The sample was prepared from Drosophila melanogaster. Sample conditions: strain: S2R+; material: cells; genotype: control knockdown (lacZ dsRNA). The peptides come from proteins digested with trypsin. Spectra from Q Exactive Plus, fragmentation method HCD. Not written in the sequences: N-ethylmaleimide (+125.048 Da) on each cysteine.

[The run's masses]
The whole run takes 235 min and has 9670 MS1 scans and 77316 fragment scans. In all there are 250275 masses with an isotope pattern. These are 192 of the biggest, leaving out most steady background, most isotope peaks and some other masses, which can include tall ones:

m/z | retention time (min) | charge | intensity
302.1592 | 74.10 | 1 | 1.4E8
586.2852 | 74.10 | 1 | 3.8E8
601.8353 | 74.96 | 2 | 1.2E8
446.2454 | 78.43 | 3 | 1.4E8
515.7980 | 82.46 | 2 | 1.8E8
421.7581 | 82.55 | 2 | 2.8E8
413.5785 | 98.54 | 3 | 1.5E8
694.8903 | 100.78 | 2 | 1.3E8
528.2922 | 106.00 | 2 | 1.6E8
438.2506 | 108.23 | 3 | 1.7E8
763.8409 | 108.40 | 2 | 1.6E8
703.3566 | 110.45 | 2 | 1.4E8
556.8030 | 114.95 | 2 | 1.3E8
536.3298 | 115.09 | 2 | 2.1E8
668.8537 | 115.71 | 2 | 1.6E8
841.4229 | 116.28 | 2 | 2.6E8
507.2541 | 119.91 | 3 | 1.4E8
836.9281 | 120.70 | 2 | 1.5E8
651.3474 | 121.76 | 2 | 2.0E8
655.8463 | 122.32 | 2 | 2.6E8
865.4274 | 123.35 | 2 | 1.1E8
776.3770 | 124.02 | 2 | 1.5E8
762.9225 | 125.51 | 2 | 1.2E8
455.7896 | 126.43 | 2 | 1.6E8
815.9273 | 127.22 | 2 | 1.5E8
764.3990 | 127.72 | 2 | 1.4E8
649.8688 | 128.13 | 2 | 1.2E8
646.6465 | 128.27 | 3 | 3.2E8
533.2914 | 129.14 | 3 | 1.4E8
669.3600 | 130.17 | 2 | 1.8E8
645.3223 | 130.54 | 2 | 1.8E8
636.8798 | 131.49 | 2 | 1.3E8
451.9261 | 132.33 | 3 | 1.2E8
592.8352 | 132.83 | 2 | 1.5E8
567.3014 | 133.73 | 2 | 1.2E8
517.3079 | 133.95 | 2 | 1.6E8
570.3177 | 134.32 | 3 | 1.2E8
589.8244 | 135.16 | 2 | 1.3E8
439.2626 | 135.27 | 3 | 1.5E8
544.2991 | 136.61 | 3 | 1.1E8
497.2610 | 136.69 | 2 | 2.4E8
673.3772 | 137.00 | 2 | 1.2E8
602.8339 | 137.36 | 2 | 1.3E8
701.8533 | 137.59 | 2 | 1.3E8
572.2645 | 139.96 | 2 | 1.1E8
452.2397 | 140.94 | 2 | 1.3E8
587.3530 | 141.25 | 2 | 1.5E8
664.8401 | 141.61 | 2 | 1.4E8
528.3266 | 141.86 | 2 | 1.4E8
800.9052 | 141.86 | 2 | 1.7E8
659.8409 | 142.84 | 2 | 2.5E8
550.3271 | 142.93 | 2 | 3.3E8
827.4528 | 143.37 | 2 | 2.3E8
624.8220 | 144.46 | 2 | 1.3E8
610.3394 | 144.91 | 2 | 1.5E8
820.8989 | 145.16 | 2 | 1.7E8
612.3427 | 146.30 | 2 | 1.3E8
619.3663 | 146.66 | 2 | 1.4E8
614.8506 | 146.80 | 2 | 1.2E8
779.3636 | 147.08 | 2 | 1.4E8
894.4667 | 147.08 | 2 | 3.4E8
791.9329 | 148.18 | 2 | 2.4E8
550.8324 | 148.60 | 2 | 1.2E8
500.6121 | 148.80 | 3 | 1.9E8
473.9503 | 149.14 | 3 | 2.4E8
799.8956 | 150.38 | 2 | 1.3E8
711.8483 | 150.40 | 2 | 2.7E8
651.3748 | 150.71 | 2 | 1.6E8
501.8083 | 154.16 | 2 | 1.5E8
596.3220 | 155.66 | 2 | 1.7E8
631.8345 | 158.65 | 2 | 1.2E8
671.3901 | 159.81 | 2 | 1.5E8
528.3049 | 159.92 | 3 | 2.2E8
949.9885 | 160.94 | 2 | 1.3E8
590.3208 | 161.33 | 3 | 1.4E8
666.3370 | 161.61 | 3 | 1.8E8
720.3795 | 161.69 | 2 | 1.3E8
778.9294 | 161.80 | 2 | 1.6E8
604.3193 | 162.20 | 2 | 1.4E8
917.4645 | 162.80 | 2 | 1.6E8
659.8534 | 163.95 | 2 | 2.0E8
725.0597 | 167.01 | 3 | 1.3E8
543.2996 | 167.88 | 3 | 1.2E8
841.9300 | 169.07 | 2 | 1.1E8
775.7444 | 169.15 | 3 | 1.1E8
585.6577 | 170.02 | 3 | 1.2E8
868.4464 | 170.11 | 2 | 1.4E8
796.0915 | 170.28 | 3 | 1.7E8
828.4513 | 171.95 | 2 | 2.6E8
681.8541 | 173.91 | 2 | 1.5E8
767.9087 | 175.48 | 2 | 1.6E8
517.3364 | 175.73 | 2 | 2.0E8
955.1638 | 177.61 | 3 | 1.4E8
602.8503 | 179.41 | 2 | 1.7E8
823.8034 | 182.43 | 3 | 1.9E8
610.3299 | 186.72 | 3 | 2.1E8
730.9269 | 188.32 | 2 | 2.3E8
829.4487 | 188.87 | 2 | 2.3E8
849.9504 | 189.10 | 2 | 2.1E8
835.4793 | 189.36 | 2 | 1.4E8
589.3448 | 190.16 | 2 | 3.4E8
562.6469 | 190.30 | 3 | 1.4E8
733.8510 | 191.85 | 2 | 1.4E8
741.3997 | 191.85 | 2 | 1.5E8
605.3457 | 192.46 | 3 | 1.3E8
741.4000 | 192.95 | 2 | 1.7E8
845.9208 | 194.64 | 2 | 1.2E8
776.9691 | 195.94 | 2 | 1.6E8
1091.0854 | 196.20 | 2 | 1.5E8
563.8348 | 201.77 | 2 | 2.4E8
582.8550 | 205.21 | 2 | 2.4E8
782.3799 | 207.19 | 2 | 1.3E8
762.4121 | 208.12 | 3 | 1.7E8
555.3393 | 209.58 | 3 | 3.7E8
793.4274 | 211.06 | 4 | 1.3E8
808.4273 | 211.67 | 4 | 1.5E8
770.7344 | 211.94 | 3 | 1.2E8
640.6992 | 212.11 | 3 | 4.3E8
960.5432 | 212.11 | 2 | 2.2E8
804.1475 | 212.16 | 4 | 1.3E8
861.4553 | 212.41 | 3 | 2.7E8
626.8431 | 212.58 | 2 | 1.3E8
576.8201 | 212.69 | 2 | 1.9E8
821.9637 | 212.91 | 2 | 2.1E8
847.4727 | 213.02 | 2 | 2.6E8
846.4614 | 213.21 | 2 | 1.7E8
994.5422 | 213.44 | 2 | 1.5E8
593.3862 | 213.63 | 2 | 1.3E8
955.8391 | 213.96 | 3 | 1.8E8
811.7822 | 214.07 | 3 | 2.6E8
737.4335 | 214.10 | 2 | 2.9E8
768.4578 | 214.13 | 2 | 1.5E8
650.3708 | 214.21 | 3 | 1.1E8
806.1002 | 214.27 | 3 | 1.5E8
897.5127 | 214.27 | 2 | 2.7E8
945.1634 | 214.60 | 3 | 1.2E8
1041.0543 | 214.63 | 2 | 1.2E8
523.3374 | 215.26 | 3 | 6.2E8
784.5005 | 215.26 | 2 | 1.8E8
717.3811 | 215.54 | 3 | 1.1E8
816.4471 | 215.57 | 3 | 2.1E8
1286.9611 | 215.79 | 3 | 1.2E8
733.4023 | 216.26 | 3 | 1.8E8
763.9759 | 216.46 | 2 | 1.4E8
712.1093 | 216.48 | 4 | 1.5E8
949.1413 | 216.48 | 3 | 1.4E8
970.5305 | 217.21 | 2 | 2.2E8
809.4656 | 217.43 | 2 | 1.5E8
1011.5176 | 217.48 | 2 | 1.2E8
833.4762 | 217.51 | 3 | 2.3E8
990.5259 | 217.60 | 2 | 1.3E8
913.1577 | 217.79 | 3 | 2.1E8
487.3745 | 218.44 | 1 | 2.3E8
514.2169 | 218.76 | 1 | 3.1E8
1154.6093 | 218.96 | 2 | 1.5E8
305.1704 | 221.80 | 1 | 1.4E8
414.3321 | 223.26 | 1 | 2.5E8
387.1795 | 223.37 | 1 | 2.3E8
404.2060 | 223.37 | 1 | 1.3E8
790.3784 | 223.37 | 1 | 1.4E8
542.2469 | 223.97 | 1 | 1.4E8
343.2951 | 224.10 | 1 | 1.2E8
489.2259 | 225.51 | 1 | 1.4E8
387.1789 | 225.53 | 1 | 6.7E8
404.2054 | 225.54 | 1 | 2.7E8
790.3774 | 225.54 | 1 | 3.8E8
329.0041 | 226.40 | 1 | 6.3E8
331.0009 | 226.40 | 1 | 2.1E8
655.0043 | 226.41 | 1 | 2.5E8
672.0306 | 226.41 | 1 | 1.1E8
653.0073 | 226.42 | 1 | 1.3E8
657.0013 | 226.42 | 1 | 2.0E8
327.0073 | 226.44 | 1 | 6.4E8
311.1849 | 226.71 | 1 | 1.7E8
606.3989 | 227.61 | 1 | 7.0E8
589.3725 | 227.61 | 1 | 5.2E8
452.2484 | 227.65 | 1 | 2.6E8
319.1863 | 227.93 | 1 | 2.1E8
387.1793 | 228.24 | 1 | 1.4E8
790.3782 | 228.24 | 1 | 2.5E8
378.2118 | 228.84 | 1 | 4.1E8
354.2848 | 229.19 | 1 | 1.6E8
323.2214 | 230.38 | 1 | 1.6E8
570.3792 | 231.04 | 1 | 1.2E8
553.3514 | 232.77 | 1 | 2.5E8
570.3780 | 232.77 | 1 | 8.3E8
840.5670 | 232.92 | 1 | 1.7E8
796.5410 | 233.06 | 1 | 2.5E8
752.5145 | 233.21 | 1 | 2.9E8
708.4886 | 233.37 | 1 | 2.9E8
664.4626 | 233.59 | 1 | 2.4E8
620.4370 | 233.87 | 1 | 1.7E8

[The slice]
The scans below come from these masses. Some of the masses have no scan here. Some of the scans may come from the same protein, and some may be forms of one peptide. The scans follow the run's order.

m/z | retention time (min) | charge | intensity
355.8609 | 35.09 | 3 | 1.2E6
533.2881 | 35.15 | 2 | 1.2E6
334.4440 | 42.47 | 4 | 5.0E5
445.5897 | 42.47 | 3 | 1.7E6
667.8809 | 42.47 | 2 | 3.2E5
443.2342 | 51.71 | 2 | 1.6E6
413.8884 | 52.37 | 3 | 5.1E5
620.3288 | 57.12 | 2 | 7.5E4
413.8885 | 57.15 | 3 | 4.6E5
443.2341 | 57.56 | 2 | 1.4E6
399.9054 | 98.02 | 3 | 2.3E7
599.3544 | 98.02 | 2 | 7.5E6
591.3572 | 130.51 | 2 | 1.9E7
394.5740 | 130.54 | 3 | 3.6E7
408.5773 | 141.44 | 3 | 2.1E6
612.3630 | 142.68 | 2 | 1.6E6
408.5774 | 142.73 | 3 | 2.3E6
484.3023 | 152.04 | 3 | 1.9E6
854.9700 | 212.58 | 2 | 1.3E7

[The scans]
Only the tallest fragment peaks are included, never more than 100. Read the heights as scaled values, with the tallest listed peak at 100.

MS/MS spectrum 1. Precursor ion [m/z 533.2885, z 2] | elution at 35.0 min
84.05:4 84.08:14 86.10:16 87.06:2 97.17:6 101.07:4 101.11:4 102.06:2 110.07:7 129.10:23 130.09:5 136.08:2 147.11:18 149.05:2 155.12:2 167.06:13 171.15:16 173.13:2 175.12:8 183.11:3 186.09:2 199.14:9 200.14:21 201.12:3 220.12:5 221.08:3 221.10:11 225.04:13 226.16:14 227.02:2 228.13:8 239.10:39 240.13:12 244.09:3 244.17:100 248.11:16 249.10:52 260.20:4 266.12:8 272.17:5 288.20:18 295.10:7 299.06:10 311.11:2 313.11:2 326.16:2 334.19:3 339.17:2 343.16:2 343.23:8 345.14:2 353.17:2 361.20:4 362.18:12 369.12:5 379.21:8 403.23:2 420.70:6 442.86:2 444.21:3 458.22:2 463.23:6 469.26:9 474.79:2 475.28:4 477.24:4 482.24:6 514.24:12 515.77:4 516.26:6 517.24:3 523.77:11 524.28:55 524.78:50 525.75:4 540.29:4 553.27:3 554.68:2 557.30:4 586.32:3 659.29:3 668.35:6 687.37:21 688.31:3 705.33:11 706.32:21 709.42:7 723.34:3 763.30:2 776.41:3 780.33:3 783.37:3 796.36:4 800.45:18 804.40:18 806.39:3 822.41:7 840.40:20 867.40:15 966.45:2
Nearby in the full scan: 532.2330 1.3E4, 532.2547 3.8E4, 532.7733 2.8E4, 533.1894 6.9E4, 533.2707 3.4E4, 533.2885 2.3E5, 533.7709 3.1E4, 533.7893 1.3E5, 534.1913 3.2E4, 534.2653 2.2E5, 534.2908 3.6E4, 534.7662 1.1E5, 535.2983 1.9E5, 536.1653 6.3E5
Match: QHITNEVPK
Conf.: 0.99
Next best: none found
Source protein: Exportin-1 (emb, Q9TVM2)
Ion assignments: E-18 immonium 84.05 | K-17 immonium 84.08 | L/I immonium 86.10 | N immonium 87.06 | a1 101.07 | K immonium 101.11 | E immonium 102.06 | H immonium 110.07 | y1-18 129.10 | y1-17 130.09 | y1 147.11 | y2-18 226.16 | NE internal 244.09 | y2 244.17 | b2-18 248.11 | b2-17 249.10 | b2 266.12 | NEV internal 343.16 | y3 343.23 | TNE internal 345.14 | b6-18^2+ 353.17 | b3-18 361.20 | b3-17 362.18 | b3 379.21 | TNEV internal 444.21 | ITNE internal 458.22 | b4-17 463.23 | y8^2+ 469.26 | precursor-18^2+ 524.28 | precursor-17^2+ 524.78 | y5 586.32 | y6 687.37 | b6-18 705.33 | b6-17 706.32 | b6 723.34 | y7 800.45 | b7-18 804.40 | b7 822.41
Further peaks fit a co-eluting peptide: NLGDQHDIR (2+), giving y1 175.12 | b2 228.13 | y2 288.20 | y3 403.23 | y4 540.29 | y5 668.35 | b7 780.33 | y7 840.40

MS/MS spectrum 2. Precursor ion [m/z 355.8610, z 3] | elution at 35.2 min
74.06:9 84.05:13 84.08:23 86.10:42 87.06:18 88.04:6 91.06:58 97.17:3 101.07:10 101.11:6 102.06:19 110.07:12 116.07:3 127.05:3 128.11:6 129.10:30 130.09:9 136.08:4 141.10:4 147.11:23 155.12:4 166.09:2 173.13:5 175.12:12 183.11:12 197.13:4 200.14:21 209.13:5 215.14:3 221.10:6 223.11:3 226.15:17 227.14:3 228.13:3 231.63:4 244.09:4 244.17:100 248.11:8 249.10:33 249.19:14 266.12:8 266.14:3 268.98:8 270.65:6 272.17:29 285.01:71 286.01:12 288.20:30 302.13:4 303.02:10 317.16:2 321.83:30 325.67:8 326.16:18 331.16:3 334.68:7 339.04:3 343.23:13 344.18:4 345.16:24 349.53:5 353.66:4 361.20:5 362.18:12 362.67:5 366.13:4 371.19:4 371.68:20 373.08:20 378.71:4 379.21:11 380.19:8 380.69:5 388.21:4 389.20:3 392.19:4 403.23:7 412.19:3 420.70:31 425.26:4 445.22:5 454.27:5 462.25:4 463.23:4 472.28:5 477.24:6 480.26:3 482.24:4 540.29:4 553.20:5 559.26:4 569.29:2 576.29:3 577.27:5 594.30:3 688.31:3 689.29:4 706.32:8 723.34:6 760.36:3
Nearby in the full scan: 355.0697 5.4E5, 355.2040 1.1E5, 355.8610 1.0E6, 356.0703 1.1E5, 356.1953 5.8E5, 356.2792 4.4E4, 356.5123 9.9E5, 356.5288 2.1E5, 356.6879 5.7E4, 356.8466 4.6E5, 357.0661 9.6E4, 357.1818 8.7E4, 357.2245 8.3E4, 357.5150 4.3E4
Same neutral mass as scan 1, in a different charge state and at about the same time. Recurring here: that scan's b2, b3, b6, y1, y2 and y3.
Match: QHITNEVPK
Conf.: 0.99
Next best: none found
Source protein: Exportin-1 (emb, Q9TVM2)
Ion assignments: y1^2+ 74.06 | E-18 immonium 84.05 | K-17 immonium 84.08 | L/I immonium 86.10 | N immonium 87.06 | a1 101.07 | K immonium 101.11 | E immonium 102.06 | H immonium 110.07 | y1-18 129.10 | y1-17 130.09 | y1 147.11 | y2-18 226.15 | y2-17 227.14 | b4-18^2+ 231.63 | y2 244.17 | b2-18 248.11 | b2-17 249.10 | b2 266.12 | y3 343.23 | b6-17^2+ 353.66 | b3-18 361.20 | b3-17 362.18 | b3 379.21 | y4-18 454.27 | b4-18 462.25 | b4-17 463.23 | y4 472.28 | b4 480.26 | y5-17 569.29 | b5-18 576.29 | b5-17 577.27 | b5 594.30 | b6-17 706.32 | b6 723.34

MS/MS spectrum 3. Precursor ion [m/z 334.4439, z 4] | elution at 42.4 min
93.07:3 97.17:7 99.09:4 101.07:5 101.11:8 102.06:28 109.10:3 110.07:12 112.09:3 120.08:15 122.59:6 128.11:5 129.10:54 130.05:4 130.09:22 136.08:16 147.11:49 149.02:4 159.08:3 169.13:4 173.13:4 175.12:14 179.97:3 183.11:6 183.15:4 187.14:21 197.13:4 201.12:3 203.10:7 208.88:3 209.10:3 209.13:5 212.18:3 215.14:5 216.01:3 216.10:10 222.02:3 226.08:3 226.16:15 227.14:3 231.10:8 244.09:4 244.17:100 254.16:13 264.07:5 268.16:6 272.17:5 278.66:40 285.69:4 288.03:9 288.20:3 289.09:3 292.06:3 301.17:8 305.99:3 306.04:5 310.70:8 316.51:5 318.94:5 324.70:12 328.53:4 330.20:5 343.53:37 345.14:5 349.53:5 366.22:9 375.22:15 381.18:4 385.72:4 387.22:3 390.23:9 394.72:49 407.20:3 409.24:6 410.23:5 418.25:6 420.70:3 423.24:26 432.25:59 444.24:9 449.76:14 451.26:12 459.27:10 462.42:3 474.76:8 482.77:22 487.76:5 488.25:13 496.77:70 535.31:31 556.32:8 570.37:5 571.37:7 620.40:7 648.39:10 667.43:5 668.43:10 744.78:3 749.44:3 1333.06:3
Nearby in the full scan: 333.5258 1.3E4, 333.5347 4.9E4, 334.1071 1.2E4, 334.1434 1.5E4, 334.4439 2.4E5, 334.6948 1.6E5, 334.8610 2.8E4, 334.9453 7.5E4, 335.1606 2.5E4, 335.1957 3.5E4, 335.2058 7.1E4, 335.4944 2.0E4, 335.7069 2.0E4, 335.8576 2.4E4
Compared with scan 1, this peptide measures about 269.18 Da heavier. The peaks in common include that scan's y1 and y2. Moved by the same mass: scan 1's b2 to 535.31 (b4 here), b3 to 648.39 (b5 here).
Match: LRQHITNEVPK
Conf.: 0.99
Next best: none found
Source protein: Exportin-1 (emb, Q9TVM2)
Ion assignments: Q immonium 101.07 | K immonium 101.11 | E immonium 102.06 | H immonium 110.07 | R-17 immonium 112.09 | y2^2+ 122.59 | y1-18 129.10 | y1-17 130.09 | y1 147.11 | y2-18 226.16 | y2-17 227.14 | y2 244.17 | b4^2+ 268.16 | b5^2+ 324.70 | TNE internal 345.14 | b6-18^2+ 366.22 | b6^2+ 375.22 | b7-18^2+ 423.24 | b7^2+ 432.25 | b8-18^2+ 487.76 | b8-17^2+ 488.25 | b8^2+ 496.77 | b4 535.31 | a5 620.40 | b5 648.39 | b6 749.44

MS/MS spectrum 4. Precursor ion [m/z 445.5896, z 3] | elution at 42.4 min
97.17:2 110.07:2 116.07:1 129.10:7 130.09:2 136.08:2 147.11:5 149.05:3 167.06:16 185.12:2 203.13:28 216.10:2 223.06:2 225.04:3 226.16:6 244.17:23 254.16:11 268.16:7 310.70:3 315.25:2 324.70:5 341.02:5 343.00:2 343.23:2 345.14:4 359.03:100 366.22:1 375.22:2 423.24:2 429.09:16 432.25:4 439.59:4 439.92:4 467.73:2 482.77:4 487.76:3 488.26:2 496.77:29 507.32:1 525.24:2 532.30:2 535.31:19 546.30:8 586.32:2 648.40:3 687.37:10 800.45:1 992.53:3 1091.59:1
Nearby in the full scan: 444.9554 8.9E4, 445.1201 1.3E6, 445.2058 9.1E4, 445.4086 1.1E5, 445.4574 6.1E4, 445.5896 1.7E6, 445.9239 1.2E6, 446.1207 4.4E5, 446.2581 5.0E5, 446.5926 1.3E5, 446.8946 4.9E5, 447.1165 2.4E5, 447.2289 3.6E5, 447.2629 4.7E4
Same neutral mass as scan 3, in a different charge state and at about the same time. Shared peaks include that scan's b4^2+, b5, b5^2+, b6^2+, b7^2+, b8^2+, y1 and y2.
Match: LRQHITNEVPK
Conf.: 0.99
Next best: none found
Source protein: Exportin-1 (emb, Q9TVM2)
Ion assignments: H immonium 110.07 | y1-18 129.10 | y1-17 130.09 | y1 147.11 | y2-18 226.16 | y2 244.17 | b4^2+ 268.16 | b5^2+ 324.70 | y3 343.23 | TNE internal 345.14 | b6-18^2+ 366.22 | b6^2+ 375.22 | b7-18^2+ 423.24 | b7^2+ 432.25 | precursor-18^3+ 439.59 | precursor-17^3+ 439.92 | b8-18^2+ 487.76 | b8-17^2+ 488.26 | b8^2+ 496.77 | a4 507.32 | b4 535.31 | b9^2+ 546.30 | y5 586.32 | b5 648.40 | y6 687.37 | y7 800.45 | b8 992.53 | b9 1091.59

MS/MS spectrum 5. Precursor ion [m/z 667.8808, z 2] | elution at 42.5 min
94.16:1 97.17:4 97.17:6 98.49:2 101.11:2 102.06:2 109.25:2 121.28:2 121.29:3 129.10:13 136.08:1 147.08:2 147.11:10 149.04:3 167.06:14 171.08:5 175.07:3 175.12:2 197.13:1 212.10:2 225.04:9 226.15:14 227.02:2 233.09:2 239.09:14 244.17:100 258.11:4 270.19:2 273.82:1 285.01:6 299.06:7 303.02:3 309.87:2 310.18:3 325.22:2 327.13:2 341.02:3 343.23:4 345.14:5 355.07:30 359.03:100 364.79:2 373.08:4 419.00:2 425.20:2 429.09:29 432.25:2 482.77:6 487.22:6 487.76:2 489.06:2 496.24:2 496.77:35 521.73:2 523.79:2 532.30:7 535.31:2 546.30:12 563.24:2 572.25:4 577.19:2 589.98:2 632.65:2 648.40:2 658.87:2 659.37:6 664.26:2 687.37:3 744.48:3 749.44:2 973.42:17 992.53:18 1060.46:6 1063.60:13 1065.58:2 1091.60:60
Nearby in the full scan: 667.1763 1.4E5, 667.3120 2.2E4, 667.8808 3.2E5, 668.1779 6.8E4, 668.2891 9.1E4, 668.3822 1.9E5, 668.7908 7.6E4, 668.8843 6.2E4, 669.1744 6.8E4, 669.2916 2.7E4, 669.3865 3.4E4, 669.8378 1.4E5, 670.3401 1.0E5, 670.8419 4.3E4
Same neutral mass as scan 4, in a different charge state and at about the same time. The peaks in common include scan 4's b8, b8^2+, b9, b9^2+, y1, y2, y3 and y6.
Match: LRQHITNEVPK
Conf.: 0.99
Next best: none found
Source protein: Exportin-1 (emb, Q9TVM2)
Ion assignments: K immonium 101.11 | E immonium 102.06 | y1-18 129.10 | y1 147.11 | VP internal 197.13 | y2-18 226.15 | y2 244.17 | b2 270.19 | y3-18 325.22 | TNE-18 internal 327.13 | y3 343.23 | TNE internal 345.14 | b7^2+ 432.25 | b8-18^2+ 487.76 | b8^2+ 496.77 | b4 535.31 | b9^2+ 546.30 | b5 648.40 | precursor-18^2+ 658.87 | precursor-17^2+ 659.37 | y6 687.37 | b6 749.44 | b8 992.53 | a9 1063.60 | y9 1065.58 | b9 1091.60

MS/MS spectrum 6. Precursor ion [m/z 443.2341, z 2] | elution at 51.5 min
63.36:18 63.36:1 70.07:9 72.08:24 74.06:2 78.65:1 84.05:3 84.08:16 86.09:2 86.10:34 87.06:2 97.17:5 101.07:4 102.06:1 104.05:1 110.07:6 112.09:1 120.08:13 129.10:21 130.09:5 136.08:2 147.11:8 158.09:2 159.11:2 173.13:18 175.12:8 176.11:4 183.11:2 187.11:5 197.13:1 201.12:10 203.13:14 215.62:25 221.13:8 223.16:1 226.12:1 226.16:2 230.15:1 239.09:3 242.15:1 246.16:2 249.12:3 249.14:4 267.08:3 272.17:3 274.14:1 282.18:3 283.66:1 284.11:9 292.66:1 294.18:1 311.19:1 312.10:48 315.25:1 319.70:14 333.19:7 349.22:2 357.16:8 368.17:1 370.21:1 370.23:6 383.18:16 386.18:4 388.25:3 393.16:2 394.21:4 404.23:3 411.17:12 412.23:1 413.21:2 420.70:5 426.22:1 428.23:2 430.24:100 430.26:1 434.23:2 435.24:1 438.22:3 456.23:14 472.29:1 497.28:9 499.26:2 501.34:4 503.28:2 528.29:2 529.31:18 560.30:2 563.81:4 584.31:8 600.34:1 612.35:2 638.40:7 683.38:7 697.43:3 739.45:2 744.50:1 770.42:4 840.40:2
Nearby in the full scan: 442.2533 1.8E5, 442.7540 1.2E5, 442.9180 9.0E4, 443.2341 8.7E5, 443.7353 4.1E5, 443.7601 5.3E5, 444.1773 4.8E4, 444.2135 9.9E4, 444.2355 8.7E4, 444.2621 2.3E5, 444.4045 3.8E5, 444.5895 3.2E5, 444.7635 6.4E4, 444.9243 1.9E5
Match: CKVPSAR
Conf.: 0.99
Next best: none found
Source protein: Exportin-1 (emb, Q9TVM2)
Ion assignments: P immonium 70.07 | V immonium 72.08 | K-17 immonium 84.08 | R-17 immonium 112.09 | y1-17 158.09 | y1 175.12 | y4^2+ 215.62 | y2 246.16 | y3 333.19 | b2 357.16 | y4-18 412.23 | y4-17 413.21 | a3 428.23 | y4 430.24 | precursor-18^2+ 434.23 | b3-18 438.22 | b3 456.23 | y5 529.31

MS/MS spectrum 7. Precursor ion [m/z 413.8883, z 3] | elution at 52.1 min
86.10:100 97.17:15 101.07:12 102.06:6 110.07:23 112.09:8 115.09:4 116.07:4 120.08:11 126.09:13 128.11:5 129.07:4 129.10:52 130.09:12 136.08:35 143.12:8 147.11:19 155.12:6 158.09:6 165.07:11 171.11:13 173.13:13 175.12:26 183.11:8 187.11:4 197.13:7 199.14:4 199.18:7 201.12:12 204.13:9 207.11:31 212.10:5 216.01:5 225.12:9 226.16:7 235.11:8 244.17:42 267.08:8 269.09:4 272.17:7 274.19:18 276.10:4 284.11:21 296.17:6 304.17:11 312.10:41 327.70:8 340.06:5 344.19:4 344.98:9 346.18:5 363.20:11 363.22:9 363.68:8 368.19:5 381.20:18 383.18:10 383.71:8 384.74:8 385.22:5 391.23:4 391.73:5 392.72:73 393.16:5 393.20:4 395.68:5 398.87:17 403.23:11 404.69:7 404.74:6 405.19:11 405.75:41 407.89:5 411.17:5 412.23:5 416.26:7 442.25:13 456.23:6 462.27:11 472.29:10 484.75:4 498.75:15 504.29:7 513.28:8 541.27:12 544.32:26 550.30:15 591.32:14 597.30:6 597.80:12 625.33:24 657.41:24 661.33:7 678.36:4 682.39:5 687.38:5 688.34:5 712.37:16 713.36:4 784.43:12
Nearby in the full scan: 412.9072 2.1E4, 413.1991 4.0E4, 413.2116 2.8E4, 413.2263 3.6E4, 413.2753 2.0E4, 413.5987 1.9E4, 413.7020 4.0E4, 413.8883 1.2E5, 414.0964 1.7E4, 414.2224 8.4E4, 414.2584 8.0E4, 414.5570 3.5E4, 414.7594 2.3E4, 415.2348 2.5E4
Relative to scan 6, this peptide measures about 354.19 Da heavier. The peaks in common include scan 6's b3. Shifted by that mass, divided by the ion's charge: scan 6's y3 to 687.38 (y6 here), y4 to 784.43 (y7 here), y4^2+ to 392.72 (y7^2+ here).
Match: CKVPSAREPK
Conf.: 0.99
Next best: none found
Source protein: Exportin-1 (emb, Q9TVM2)
Ion assignments: E immonium 102.06 | R-17 immonium 112.09 | y1-18 129.10 | y1-17 130.09 | y1 147.11 | y3^2+ 187.11 | y2-18 226.16 | y2 244.17 | y6^2+ 344.19 | y7-18^2+ 383.71 | y7^2+ 392.72 | precursor-18^3+ 407.89 | y8^2+ 442.25 | b3 456.23 | b8^2+ 498.75 | y6 687.38 | y7 784.43

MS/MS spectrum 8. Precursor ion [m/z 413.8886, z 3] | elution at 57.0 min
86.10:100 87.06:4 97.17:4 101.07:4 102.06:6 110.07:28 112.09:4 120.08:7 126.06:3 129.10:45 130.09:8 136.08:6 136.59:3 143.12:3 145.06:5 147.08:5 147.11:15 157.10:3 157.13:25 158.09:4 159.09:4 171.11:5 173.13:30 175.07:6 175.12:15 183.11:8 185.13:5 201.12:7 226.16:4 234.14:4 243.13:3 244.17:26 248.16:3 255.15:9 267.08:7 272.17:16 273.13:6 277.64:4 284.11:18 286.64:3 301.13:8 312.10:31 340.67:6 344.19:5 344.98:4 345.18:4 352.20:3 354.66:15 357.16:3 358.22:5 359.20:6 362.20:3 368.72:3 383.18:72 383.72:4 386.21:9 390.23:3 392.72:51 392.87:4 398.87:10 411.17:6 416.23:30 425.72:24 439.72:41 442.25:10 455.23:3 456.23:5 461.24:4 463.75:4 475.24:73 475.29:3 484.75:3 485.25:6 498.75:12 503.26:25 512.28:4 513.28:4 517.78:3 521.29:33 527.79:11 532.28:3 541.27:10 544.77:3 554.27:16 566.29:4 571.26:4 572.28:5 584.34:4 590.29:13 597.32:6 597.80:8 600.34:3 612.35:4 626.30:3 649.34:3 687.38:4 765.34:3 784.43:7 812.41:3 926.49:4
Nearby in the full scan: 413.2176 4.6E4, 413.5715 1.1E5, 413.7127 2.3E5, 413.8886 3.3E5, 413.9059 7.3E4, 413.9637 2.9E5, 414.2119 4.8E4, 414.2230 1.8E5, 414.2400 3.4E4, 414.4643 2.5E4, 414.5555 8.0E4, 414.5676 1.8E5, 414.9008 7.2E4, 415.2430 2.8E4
Same precursor as scan 7, but 5 min later. The peaks in common include that scan's b8^2+, y1, y2, y6, y6^2+, y7, y7^2+ and y8^2+.
Match: CKVPSAREPK
Conf.: 0.99
Next best: none found
Source protein: Exportin-1 (emb, Q9TVM2)
Ion assignments: E immonium 102.06 | R-17 immonium 112.09 | y1-18 129.10 | y1-17 130.09 | y1 147.11 | y2-18 226.16 | y2 244.17 | y6^2+ 344.19 | b2 357.16 | y7-18^2+ 383.72 | y7^2+ 392.72 | b7-17^2+ 425.72 | y8^2+ 442.25 | b3 456.23 | b8^2+ 498.75 | y4-17 512.28 | y5 600.34 | y6 687.38 | y7 784.43
Further peaks fit a co-eluting peptide: ALKWQHLQSK (3+), giving b2 185.13 | y2 234.14 | y3 362.20 | y4 475.29 | y5 612.35 | y7 926.49

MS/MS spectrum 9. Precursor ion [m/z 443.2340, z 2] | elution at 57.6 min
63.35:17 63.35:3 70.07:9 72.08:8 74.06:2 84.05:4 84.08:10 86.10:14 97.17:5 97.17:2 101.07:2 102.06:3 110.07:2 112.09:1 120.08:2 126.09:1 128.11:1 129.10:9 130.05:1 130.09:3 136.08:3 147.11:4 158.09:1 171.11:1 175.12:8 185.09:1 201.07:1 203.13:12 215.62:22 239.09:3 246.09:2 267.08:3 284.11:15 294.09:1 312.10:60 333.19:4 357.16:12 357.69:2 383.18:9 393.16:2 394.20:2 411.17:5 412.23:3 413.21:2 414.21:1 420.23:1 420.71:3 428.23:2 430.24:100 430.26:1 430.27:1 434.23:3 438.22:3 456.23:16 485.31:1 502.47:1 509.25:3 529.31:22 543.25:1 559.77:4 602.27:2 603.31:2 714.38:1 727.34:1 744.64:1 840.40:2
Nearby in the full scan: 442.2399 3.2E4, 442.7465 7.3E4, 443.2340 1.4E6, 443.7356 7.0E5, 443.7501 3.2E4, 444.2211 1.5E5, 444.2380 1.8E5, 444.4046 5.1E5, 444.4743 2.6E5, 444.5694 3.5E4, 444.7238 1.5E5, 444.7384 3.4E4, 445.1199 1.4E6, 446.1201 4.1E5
Same precursor as scan 6, but 6 min later. Shared peaks include that scan's b2, b3, y1, y3, y4, y4^2+ and y5.
Match: CKVPSAR
Conf.: 0.90
Next best: none found
Source protein: Exportin-1 (emb, Q9TVM2)
Ion assignments: P immonium 70.07 | V immonium 72.08 | K-17 immonium 84.08 | R-17 immonium 112.09 | y1-17 158.09 | y1 175.12 | PS internal 185.09 | a1 201.07 | y4^2+ 215.62 | y3 333.19 | b2 357.16 | y4-18 412.23 | y4-17 413.21 | a3 428.23 | y4 430.24 | precursor-18^2+ 434.23 | b3-18 438.22 | b3 456.23 | y5 529.31

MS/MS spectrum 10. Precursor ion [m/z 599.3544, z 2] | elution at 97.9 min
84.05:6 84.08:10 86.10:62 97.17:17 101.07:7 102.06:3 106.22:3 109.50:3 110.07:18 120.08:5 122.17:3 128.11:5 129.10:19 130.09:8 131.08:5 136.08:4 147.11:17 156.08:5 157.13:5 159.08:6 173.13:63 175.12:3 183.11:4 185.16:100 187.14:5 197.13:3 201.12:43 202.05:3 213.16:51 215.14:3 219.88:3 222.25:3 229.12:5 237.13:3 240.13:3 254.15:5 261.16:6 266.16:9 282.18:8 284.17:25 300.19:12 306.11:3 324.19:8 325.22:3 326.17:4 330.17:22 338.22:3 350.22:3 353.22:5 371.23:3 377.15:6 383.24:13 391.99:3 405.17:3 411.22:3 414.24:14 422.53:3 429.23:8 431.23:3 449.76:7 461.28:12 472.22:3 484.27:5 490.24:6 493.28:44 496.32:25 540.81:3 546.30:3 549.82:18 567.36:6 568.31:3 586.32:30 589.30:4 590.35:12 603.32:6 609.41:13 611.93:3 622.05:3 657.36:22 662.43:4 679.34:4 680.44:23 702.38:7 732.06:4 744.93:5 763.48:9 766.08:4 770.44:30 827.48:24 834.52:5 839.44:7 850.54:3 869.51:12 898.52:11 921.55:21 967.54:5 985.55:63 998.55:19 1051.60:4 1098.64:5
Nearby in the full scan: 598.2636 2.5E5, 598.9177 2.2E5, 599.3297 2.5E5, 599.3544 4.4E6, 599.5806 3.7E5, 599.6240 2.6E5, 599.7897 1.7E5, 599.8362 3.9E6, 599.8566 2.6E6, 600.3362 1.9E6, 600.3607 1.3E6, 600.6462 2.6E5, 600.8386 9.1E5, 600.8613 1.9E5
Match: VLSAM(+15.99)AIIVHK
Conf.: 0.99
Next best: none found
Source protein: Exportin-1 (emb, Q9TVM2)
Ion assignments: K-17 immonium 84.08 | L/I immonium 86.10 | H immonium 110.07 | y1-18 129.10 | y1-17 130.09 | SA-28 internal 131.08 | y1 147.11 | SA internal 159.08 | a2 185.16 | b2 213.16 | VH internal 237.13 | y2-18 266.16 | b3-18 282.18 | y2 284.17 | b3 300.19 | SAM(+15.99) internal 306.11 | IVH internal 350.22 | b4-18 353.22 | b4 371.23 | SAM(+15.99)A internal 377.15 | y3 383.24 | y7^2+ 414.24 | y8^2+ 449.76 | y9-64^2+ 461.28 | y9-18^2+ 484.27 | y9^2+ 493.28 | y4 496.32 | y10-18^2+ 540.81 | y10^2+ 549.82 | precursor-64^2+ 567.36 | b6 589.30 | precursor-18^2+ 590.35 | y5 609.41 | y6 680.44 | b7 702.38 | y7-64 763.48 | y7 827.48 | y8-64 834.52 | b9-64 850.54 | y8 898.52 | y9-64 921.55 | y9-18 967.54 | y9 985.55 | b10 1051.60 | y10 1098.64
Further peaks fit a co-eluting peptide: TVEVLAPEVNK (2+), giving b2 201.12 | y2 261.16 | b3 330.17 | b4 429.23 | y5 586.32 | y6 657.36 | y7 770.44 | y8 869.51 | y9 998.55

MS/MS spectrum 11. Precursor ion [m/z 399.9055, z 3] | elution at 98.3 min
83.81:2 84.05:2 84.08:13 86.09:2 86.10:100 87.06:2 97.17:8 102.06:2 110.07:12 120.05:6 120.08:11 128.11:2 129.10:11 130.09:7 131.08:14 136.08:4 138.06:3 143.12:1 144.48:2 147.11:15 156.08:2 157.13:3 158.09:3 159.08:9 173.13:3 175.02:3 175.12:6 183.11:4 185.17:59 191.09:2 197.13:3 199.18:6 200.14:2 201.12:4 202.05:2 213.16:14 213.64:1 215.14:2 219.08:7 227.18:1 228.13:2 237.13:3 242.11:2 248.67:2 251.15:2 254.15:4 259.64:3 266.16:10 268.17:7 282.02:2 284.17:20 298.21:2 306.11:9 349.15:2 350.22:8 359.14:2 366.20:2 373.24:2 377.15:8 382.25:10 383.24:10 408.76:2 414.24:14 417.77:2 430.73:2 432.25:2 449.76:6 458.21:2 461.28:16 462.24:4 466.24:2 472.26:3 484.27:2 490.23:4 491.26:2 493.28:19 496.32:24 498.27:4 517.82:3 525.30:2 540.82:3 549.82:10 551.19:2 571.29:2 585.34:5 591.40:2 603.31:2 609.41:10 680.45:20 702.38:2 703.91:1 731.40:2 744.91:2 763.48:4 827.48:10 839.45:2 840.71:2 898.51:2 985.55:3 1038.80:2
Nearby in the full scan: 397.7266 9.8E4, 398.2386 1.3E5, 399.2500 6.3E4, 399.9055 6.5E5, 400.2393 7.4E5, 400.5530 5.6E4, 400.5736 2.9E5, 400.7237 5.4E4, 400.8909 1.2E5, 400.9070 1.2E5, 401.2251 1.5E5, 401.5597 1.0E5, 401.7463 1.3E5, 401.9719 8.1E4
The same neutral mass as scan 10, at another charge and at about the same time. Recurring here: that scan's y6, y7, y7^2+, y8, y8^2+, y9, y9^2+ and y10^2+.
Match: VLSAM(+15.99)AIIVHK
Conf.: 0.99
Next best: none found
Source protein: Exportin-1 (emb, Q9TVM2)
Ion assignments: K-17 immonium 84.08 | L/I immonium 86.10 | H immonium 110.07 | y1-18 129.10 | y1-17 130.09 | SA-28 internal 131.08 | y1 147.11 | SA internal 159.08 | LS-28 internal 173.13 | LS-18 internal 183.11 | a2 185.17 | AM(+15.99)-28 internal 191.09 | II-28 internal 199.18 | LS internal 201.12 | b2 213.16 | AM(+15.99) internal 219.08 | II internal 227.18 | VH internal 237.13 | y4^2+ 248.67 | y2-18 266.16 | y2 284.17 | AII internal 298.21 | SAM(+15.99) internal 306.11 | IVH internal 350.22 | SAM(+15.99)A internal 377.15 | y7-64^2+ 382.25 | y3 383.24 | y7^2+ 414.24 | y8-64^2+ 417.77 | y8^2+ 449.76 | y9-64^2+ 461.28 | y9-18^2+ 484.27 | y9^2+ 493.28 | y4 496.32 | y10-64^2+ 517.82 | b6-64 525.30 | y10-18^2+ 540.82 | y10^2+ 549.82 | b6-18 571.29 | y5 609.41 | y6 680.45 | b7 702.38 | y7-64 763.48 | y7 827.48 | y8 898.51 | y9 985.55

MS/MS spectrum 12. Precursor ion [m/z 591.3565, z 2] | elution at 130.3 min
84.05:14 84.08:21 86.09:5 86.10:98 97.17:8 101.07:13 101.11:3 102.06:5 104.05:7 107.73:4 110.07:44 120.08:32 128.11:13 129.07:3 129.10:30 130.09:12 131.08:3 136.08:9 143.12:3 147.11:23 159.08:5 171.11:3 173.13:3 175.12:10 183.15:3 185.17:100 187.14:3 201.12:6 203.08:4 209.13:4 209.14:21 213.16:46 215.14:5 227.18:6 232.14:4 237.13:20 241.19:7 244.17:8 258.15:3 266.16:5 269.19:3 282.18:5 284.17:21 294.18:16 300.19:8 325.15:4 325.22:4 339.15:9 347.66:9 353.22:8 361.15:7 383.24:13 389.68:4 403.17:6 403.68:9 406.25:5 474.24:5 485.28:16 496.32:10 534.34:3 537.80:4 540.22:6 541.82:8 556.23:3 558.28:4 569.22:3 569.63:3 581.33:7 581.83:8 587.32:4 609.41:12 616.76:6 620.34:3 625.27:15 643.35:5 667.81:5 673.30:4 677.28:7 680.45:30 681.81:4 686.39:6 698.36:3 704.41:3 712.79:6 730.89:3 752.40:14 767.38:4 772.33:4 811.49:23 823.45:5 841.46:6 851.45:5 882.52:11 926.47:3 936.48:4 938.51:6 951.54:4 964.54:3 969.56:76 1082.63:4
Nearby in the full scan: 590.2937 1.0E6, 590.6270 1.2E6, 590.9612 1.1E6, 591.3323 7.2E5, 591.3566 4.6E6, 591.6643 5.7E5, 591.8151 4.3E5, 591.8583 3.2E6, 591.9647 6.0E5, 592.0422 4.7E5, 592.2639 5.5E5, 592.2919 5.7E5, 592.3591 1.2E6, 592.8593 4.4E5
Compared with scan 10, the neutral mass is about 16.00 Da lighter. Recurring here: scan 10's b2, b3, y1, y2, y3, y4, y5 and y6. Shifted by that mass, divided by the ion's charge: scan 10's b7 to 686.39, y7 to 811.49, y7^2+ to 406.25, y8 to 882.52, y9 to 969.56.
Match: VLSAMAIIVHK
Conf.: 0.99
Next best: none found
Source protein: Exportin-1 (emb, Q9TVM2)
Ion assignments: K-17 immonium 84.08 | L/I immonium 86.10 | K immonium 101.11 | M immonium 104.05 | H immonium 110.07 | y1-18 129.10 | y1-17 130.09 | SA-28 internal 131.08 | y1 147.11 | SA internal 159.08 | LS-28 internal 173.13 | a2 185.17 | LS internal 201.12 | AM internal 203.08 | VH-28 internal 209.14 | b2 213.16 | II internal 227.18 | VH internal 237.13 | y2-18 266.16 | b3-18 282.18 | y2 284.17 | b3 300.19 | b4-18 353.22 | SAMA internal 361.15 | y3 383.24 | y7^2+ 406.25 | y9^2+ 485.28 | y4 496.32 | y10^2+ 541.82 | y5 609.41 | y6 680.45 | b7 686.39 | y7 811.49 | y8 882.52 | y9-18 951.54 | y9 969.56 | y10 1082.63

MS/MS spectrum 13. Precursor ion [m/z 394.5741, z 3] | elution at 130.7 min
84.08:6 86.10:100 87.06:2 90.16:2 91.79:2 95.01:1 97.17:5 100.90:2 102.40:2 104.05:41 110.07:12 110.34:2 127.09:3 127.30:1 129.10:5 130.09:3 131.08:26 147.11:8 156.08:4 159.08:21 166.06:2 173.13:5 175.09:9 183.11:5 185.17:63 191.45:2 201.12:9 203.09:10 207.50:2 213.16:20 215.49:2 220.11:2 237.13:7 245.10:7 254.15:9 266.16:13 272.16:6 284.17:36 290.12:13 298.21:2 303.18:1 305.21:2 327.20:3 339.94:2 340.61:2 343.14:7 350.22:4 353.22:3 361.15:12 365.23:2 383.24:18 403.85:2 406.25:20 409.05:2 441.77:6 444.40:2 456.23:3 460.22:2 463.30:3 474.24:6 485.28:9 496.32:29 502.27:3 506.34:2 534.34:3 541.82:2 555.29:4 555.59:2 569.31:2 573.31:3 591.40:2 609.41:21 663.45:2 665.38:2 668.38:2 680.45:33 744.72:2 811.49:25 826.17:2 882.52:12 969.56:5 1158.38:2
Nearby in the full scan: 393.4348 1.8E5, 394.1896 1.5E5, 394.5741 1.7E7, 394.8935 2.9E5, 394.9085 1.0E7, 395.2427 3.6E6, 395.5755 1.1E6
The same neutral mass as scan 12, in a different charge state and at about the same time. Shared peaks include scan 12's y5, y6, y7, y7^2+, y8, y9, y9^2+ and y10^2+.
Match: VLSAMAIIVHK
Conf.: 0.99
Next best: none found
Source protein: Exportin-1 (emb, Q9TVM2)
Ion assignments: K-17 immonium 84.08 | L/I immonium 86.10 | M immonium 104.05 | H immonium 110.07 | y1-18 129.10 | y1-17 130.09 | SA-28 internal 131.08 | y1 147.11 | SA internal 159.08 | LS-28 internal 173.13 | AM-28 internal 175.09 | LS-18 internal 183.11 | a2 185.17 | LS internal 201.12 | AM internal 203.09 | b2 213.16 | VH internal 237.13 | LSA-18 internal 254.15 | y2-18 266.16 | LSA internal 272.16 | y2 284.17 | SAM internal 290.12 | AII internal 298.21 | y5^2+ 305.21 | IVH internal 350.22 | b4-18 353.22 | SAMA internal 361.15 | y3-18 365.23 | y3 383.24 | y7^2+ 406.25 | y8^2+ 441.77 | IIVH internal 463.30 | y9^2+ 485.28 | y4 496.32 | b5 502.27 | y10^2+ 541.82 | b6-18 555.29 | b6 573.31 | y5 609.41 | b7-18 668.38 | y6 680.45 | y7 811.49 | y8 882.52 | y9 969.56

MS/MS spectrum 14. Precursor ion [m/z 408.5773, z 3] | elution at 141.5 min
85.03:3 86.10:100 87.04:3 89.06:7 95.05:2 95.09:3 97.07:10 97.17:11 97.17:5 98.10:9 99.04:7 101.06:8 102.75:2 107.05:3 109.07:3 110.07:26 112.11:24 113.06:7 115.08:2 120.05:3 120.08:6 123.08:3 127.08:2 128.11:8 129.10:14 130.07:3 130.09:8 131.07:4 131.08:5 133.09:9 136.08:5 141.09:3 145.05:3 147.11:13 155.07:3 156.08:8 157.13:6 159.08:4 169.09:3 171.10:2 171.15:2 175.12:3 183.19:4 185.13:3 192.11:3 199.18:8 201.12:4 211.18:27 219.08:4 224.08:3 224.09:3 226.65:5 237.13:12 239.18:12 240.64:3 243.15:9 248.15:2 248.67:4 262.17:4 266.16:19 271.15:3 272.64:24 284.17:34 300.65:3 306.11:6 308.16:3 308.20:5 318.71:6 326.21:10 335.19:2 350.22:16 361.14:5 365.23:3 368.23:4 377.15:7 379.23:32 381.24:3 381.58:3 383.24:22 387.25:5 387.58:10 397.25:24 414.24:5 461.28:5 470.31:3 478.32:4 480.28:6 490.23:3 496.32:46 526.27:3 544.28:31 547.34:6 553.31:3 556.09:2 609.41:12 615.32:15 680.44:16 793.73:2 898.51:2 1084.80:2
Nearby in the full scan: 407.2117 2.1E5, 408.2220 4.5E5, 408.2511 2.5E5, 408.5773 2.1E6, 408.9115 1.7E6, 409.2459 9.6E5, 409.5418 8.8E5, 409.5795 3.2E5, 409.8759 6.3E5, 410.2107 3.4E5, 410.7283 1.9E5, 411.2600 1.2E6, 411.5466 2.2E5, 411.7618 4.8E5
Against scan 11, the neutral mass is about 26.02 Da heavier. Recurring here: scan 11's y2, y3, y4, y4^2+, y5, y6, y7^2+ and y8. Shifted by that mass: scan 11's b2 to 239.18.
Match: (+26.02)-VLSAM(+15.99)AIIVHK
Conf.: 0.90
Next best: none found
Source protein: Exportin-1 (emb, Q9TVM2)
Ion assignments: L/I immonium 86.10 | a1 98.10 | H immonium 110.07 | y1-18 129.10 | y1-17 130.09 | SA-28 internal 131.08 | y1 147.11 | AI-28 internal 157.13 | SA internal 159.08 | AI internal 185.13 | LS internal 201.12 | a2 211.18 | AM(+15.99) internal 219.08 | VH internal 237.13 | b2 239.18 | y4^2+ 248.67 | y2-18 266.16 | y2 284.17 | SAM(+15.99) internal 306.11 | b3-18 308.20 | b3 326.21 | IVH internal 350.22 | y3-18 365.23 | SAM(+15.99)A internal 377.15 | b4-18 379.23 | y3 383.24 | precursor-64^3+ 387.25 | b4 397.25 | y7^2+ 414.24 | y4-18 478.32 | b5-64 480.28 | y4 496.32 | b5-18 526.27 | b5 544.28 | y5 609.41 | b6 615.32 | y6 680.44 | y8 898.51

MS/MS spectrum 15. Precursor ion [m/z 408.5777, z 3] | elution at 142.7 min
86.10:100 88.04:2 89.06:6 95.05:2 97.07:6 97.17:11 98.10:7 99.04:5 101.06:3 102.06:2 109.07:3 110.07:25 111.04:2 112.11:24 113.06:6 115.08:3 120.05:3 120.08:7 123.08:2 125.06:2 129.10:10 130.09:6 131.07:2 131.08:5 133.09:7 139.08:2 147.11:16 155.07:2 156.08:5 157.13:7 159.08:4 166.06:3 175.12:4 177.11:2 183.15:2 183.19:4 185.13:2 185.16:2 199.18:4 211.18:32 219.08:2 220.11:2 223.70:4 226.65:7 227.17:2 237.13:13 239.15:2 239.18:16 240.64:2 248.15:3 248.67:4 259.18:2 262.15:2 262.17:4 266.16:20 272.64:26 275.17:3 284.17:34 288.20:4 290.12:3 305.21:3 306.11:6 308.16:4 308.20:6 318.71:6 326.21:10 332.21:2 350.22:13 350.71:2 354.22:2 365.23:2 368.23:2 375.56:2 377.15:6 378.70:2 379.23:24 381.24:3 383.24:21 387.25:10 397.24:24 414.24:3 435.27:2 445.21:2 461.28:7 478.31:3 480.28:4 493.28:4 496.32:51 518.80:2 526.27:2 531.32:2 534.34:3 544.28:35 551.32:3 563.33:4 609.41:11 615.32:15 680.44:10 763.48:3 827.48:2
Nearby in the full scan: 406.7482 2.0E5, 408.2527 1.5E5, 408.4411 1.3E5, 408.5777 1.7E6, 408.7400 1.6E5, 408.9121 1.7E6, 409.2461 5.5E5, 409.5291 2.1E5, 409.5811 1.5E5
The same precursor as scan 14. The peaks in common include scan 14's y1, y2, y3, y4, y4^2+, y5, y6 and y7^2+.
Match: (+26.02)-VLSAM(+15.99)AIIVHK
Conf.: 0.90
Next best: none found
Source protein: Exportin-1 (emb, Q9TVM2)
Ion assignments: L/I immonium 86.10 | a1 98.10 | H immonium 110.07 | y1-18 129.10 | y1-17 130.09 | SA-28 internal 131.08 | y1 147.11 | AI-28 internal 157.13 | SA internal 159.08 | AI internal 185.13 | II-28 internal 199.18 | a2 211.18 | AM(+15.99) internal 219.08 | II internal 227.17 | VH internal 237.13 | b2 239.18 | y4^2+ 248.67 | y2-18 266.16 | y2 284.17 | AM(+15.99)A internal 290.12 | y5^2+ 305.21 | SAM(+15.99) internal 306.11 | b3-18 308.20 | b3 326.21 | IVH internal 350.22 | y3-18 365.23 | SAM(+15.99)A internal 377.15 | b4-18 379.23 | y3 383.24 | precursor-64^3+ 387.25 | b4 397.24 | y7^2+ 414.24 | y9-64^2+ 461.28 | y4-18 478.31 | b5-64 480.28 | y9^2+ 493.28 | y4 496.32 | b5-18 526.27 | b5 544.28 | b6-64 551.32 | y5 609.41 | b6 615.32 | y6 680.44 | y7-64 763.48 | y7 827.48

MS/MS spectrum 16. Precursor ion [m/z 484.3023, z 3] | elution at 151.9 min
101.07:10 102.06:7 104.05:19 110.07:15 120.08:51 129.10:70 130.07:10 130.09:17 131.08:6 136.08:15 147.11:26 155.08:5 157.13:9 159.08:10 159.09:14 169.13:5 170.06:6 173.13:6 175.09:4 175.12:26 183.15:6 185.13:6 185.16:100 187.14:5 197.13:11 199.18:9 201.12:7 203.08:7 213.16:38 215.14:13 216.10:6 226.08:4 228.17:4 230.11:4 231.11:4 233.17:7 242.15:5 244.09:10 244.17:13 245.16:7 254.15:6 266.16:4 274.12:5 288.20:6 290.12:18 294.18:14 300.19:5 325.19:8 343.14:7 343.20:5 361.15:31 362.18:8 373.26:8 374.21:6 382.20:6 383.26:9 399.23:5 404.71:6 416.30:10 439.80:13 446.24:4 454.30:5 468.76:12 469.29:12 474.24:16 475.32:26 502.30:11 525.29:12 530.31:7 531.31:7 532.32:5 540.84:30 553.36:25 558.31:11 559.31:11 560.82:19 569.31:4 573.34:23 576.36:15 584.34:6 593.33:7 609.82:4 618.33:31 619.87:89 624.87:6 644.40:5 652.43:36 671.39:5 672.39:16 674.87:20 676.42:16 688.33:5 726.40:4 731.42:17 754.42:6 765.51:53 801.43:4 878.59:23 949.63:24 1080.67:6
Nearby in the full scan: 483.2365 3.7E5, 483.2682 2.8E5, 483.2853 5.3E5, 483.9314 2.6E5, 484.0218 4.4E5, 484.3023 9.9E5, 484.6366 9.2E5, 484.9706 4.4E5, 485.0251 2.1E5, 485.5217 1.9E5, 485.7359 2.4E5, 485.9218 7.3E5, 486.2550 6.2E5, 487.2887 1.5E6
Relative to scan 13, this peptide measures about 269.18 Da heavier. The peaks in common include scan 13's b2. Shifted by that mass: scan 13's y1 to 416.30 (y3 here), y2 to 553.36 (y4 here), y3 to 652.43 (y5 here), y4 to 765.51 (y6 here), y5 to 878.59 (y7 here).
Match: VLSAMAIIVHKLR
Conf.: 0.99
Next best: none found
Source protein: Exportin-1 (emb, Q9TVM2)
Ion assignments: M immonium 104.05 | H immonium 110.07 | SA-28 internal 131.08 | AI-28 internal 157.13 | SA internal 159.08 | LS-28 internal 173.13 | AM-28 internal 175.09 | y1 175.12 | AI internal 185.13 | a2 185.16 | LS internal 201.12 | AM internal 203.08 | b2 213.16 | HK internal 266.16 | AMA internal 274.12 | y2 288.20 | SAM internal 290.12 | b3 300.19 | SAMA internal 361.15 | y6^2+ 383.26 | y3 416.30 | y7^2+ 439.80 | y8^2+ 475.32 | y9-17^2+ 532.32 | y9^2+ 540.84 | y4 553.36 | y10^2+ 576.36 | y11^2+ 619.87 | y5 652.43 | y12^2+ 676.42 | y6 765.51 | y7 878.59 | y8 949.63 | y9 1080.67

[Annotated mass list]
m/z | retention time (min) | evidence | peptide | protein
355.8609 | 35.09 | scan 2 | QHITNEVPK | emb
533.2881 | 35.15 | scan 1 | QHITNEVPK | emb
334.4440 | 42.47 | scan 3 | LRQHITNEVPK | emb
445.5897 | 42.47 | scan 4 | LRQHITNEVPK | emb
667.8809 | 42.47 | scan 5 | LRQHITNEVPK | emb
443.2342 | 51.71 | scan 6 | CKVPSAR | emb
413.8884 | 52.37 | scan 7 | CKVPSAREPK | emb
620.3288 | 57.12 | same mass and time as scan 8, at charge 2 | CKVPSAREPK | emb
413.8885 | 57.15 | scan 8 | CKVPSAREPK | emb
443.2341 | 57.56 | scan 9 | CKVPSAR | emb
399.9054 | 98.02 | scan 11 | VLSAM(+15.99)AIIVHK | emb
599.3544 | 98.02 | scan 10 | VLSAM(+15.99)AIIVHK | emb
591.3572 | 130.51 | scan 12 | VLSAMAIIVHK | emb
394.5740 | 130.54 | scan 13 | VLSAMAIIVHK | emb
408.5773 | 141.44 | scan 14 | (+26.02)-VLSAM(+15.99)AIIVHK | emb
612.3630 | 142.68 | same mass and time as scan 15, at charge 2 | (+26.02)-VLSAM(+15.99)AIIVHK | emb
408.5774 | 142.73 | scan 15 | (+26.02)-VLSAM(+15.99)AIIVHK | emb
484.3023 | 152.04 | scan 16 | VLSAMAIIVHKLR | emb
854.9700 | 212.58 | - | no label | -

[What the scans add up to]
- Scans 1, 2, 3, 4, 5, 6, 7, 8, 9, 10, 11, 12, 13, 14, 15 and 16: 6 peptides of Exportin-1 (emb, Q9TVM2). These scans cover residues 783-814 of its 1063 residues.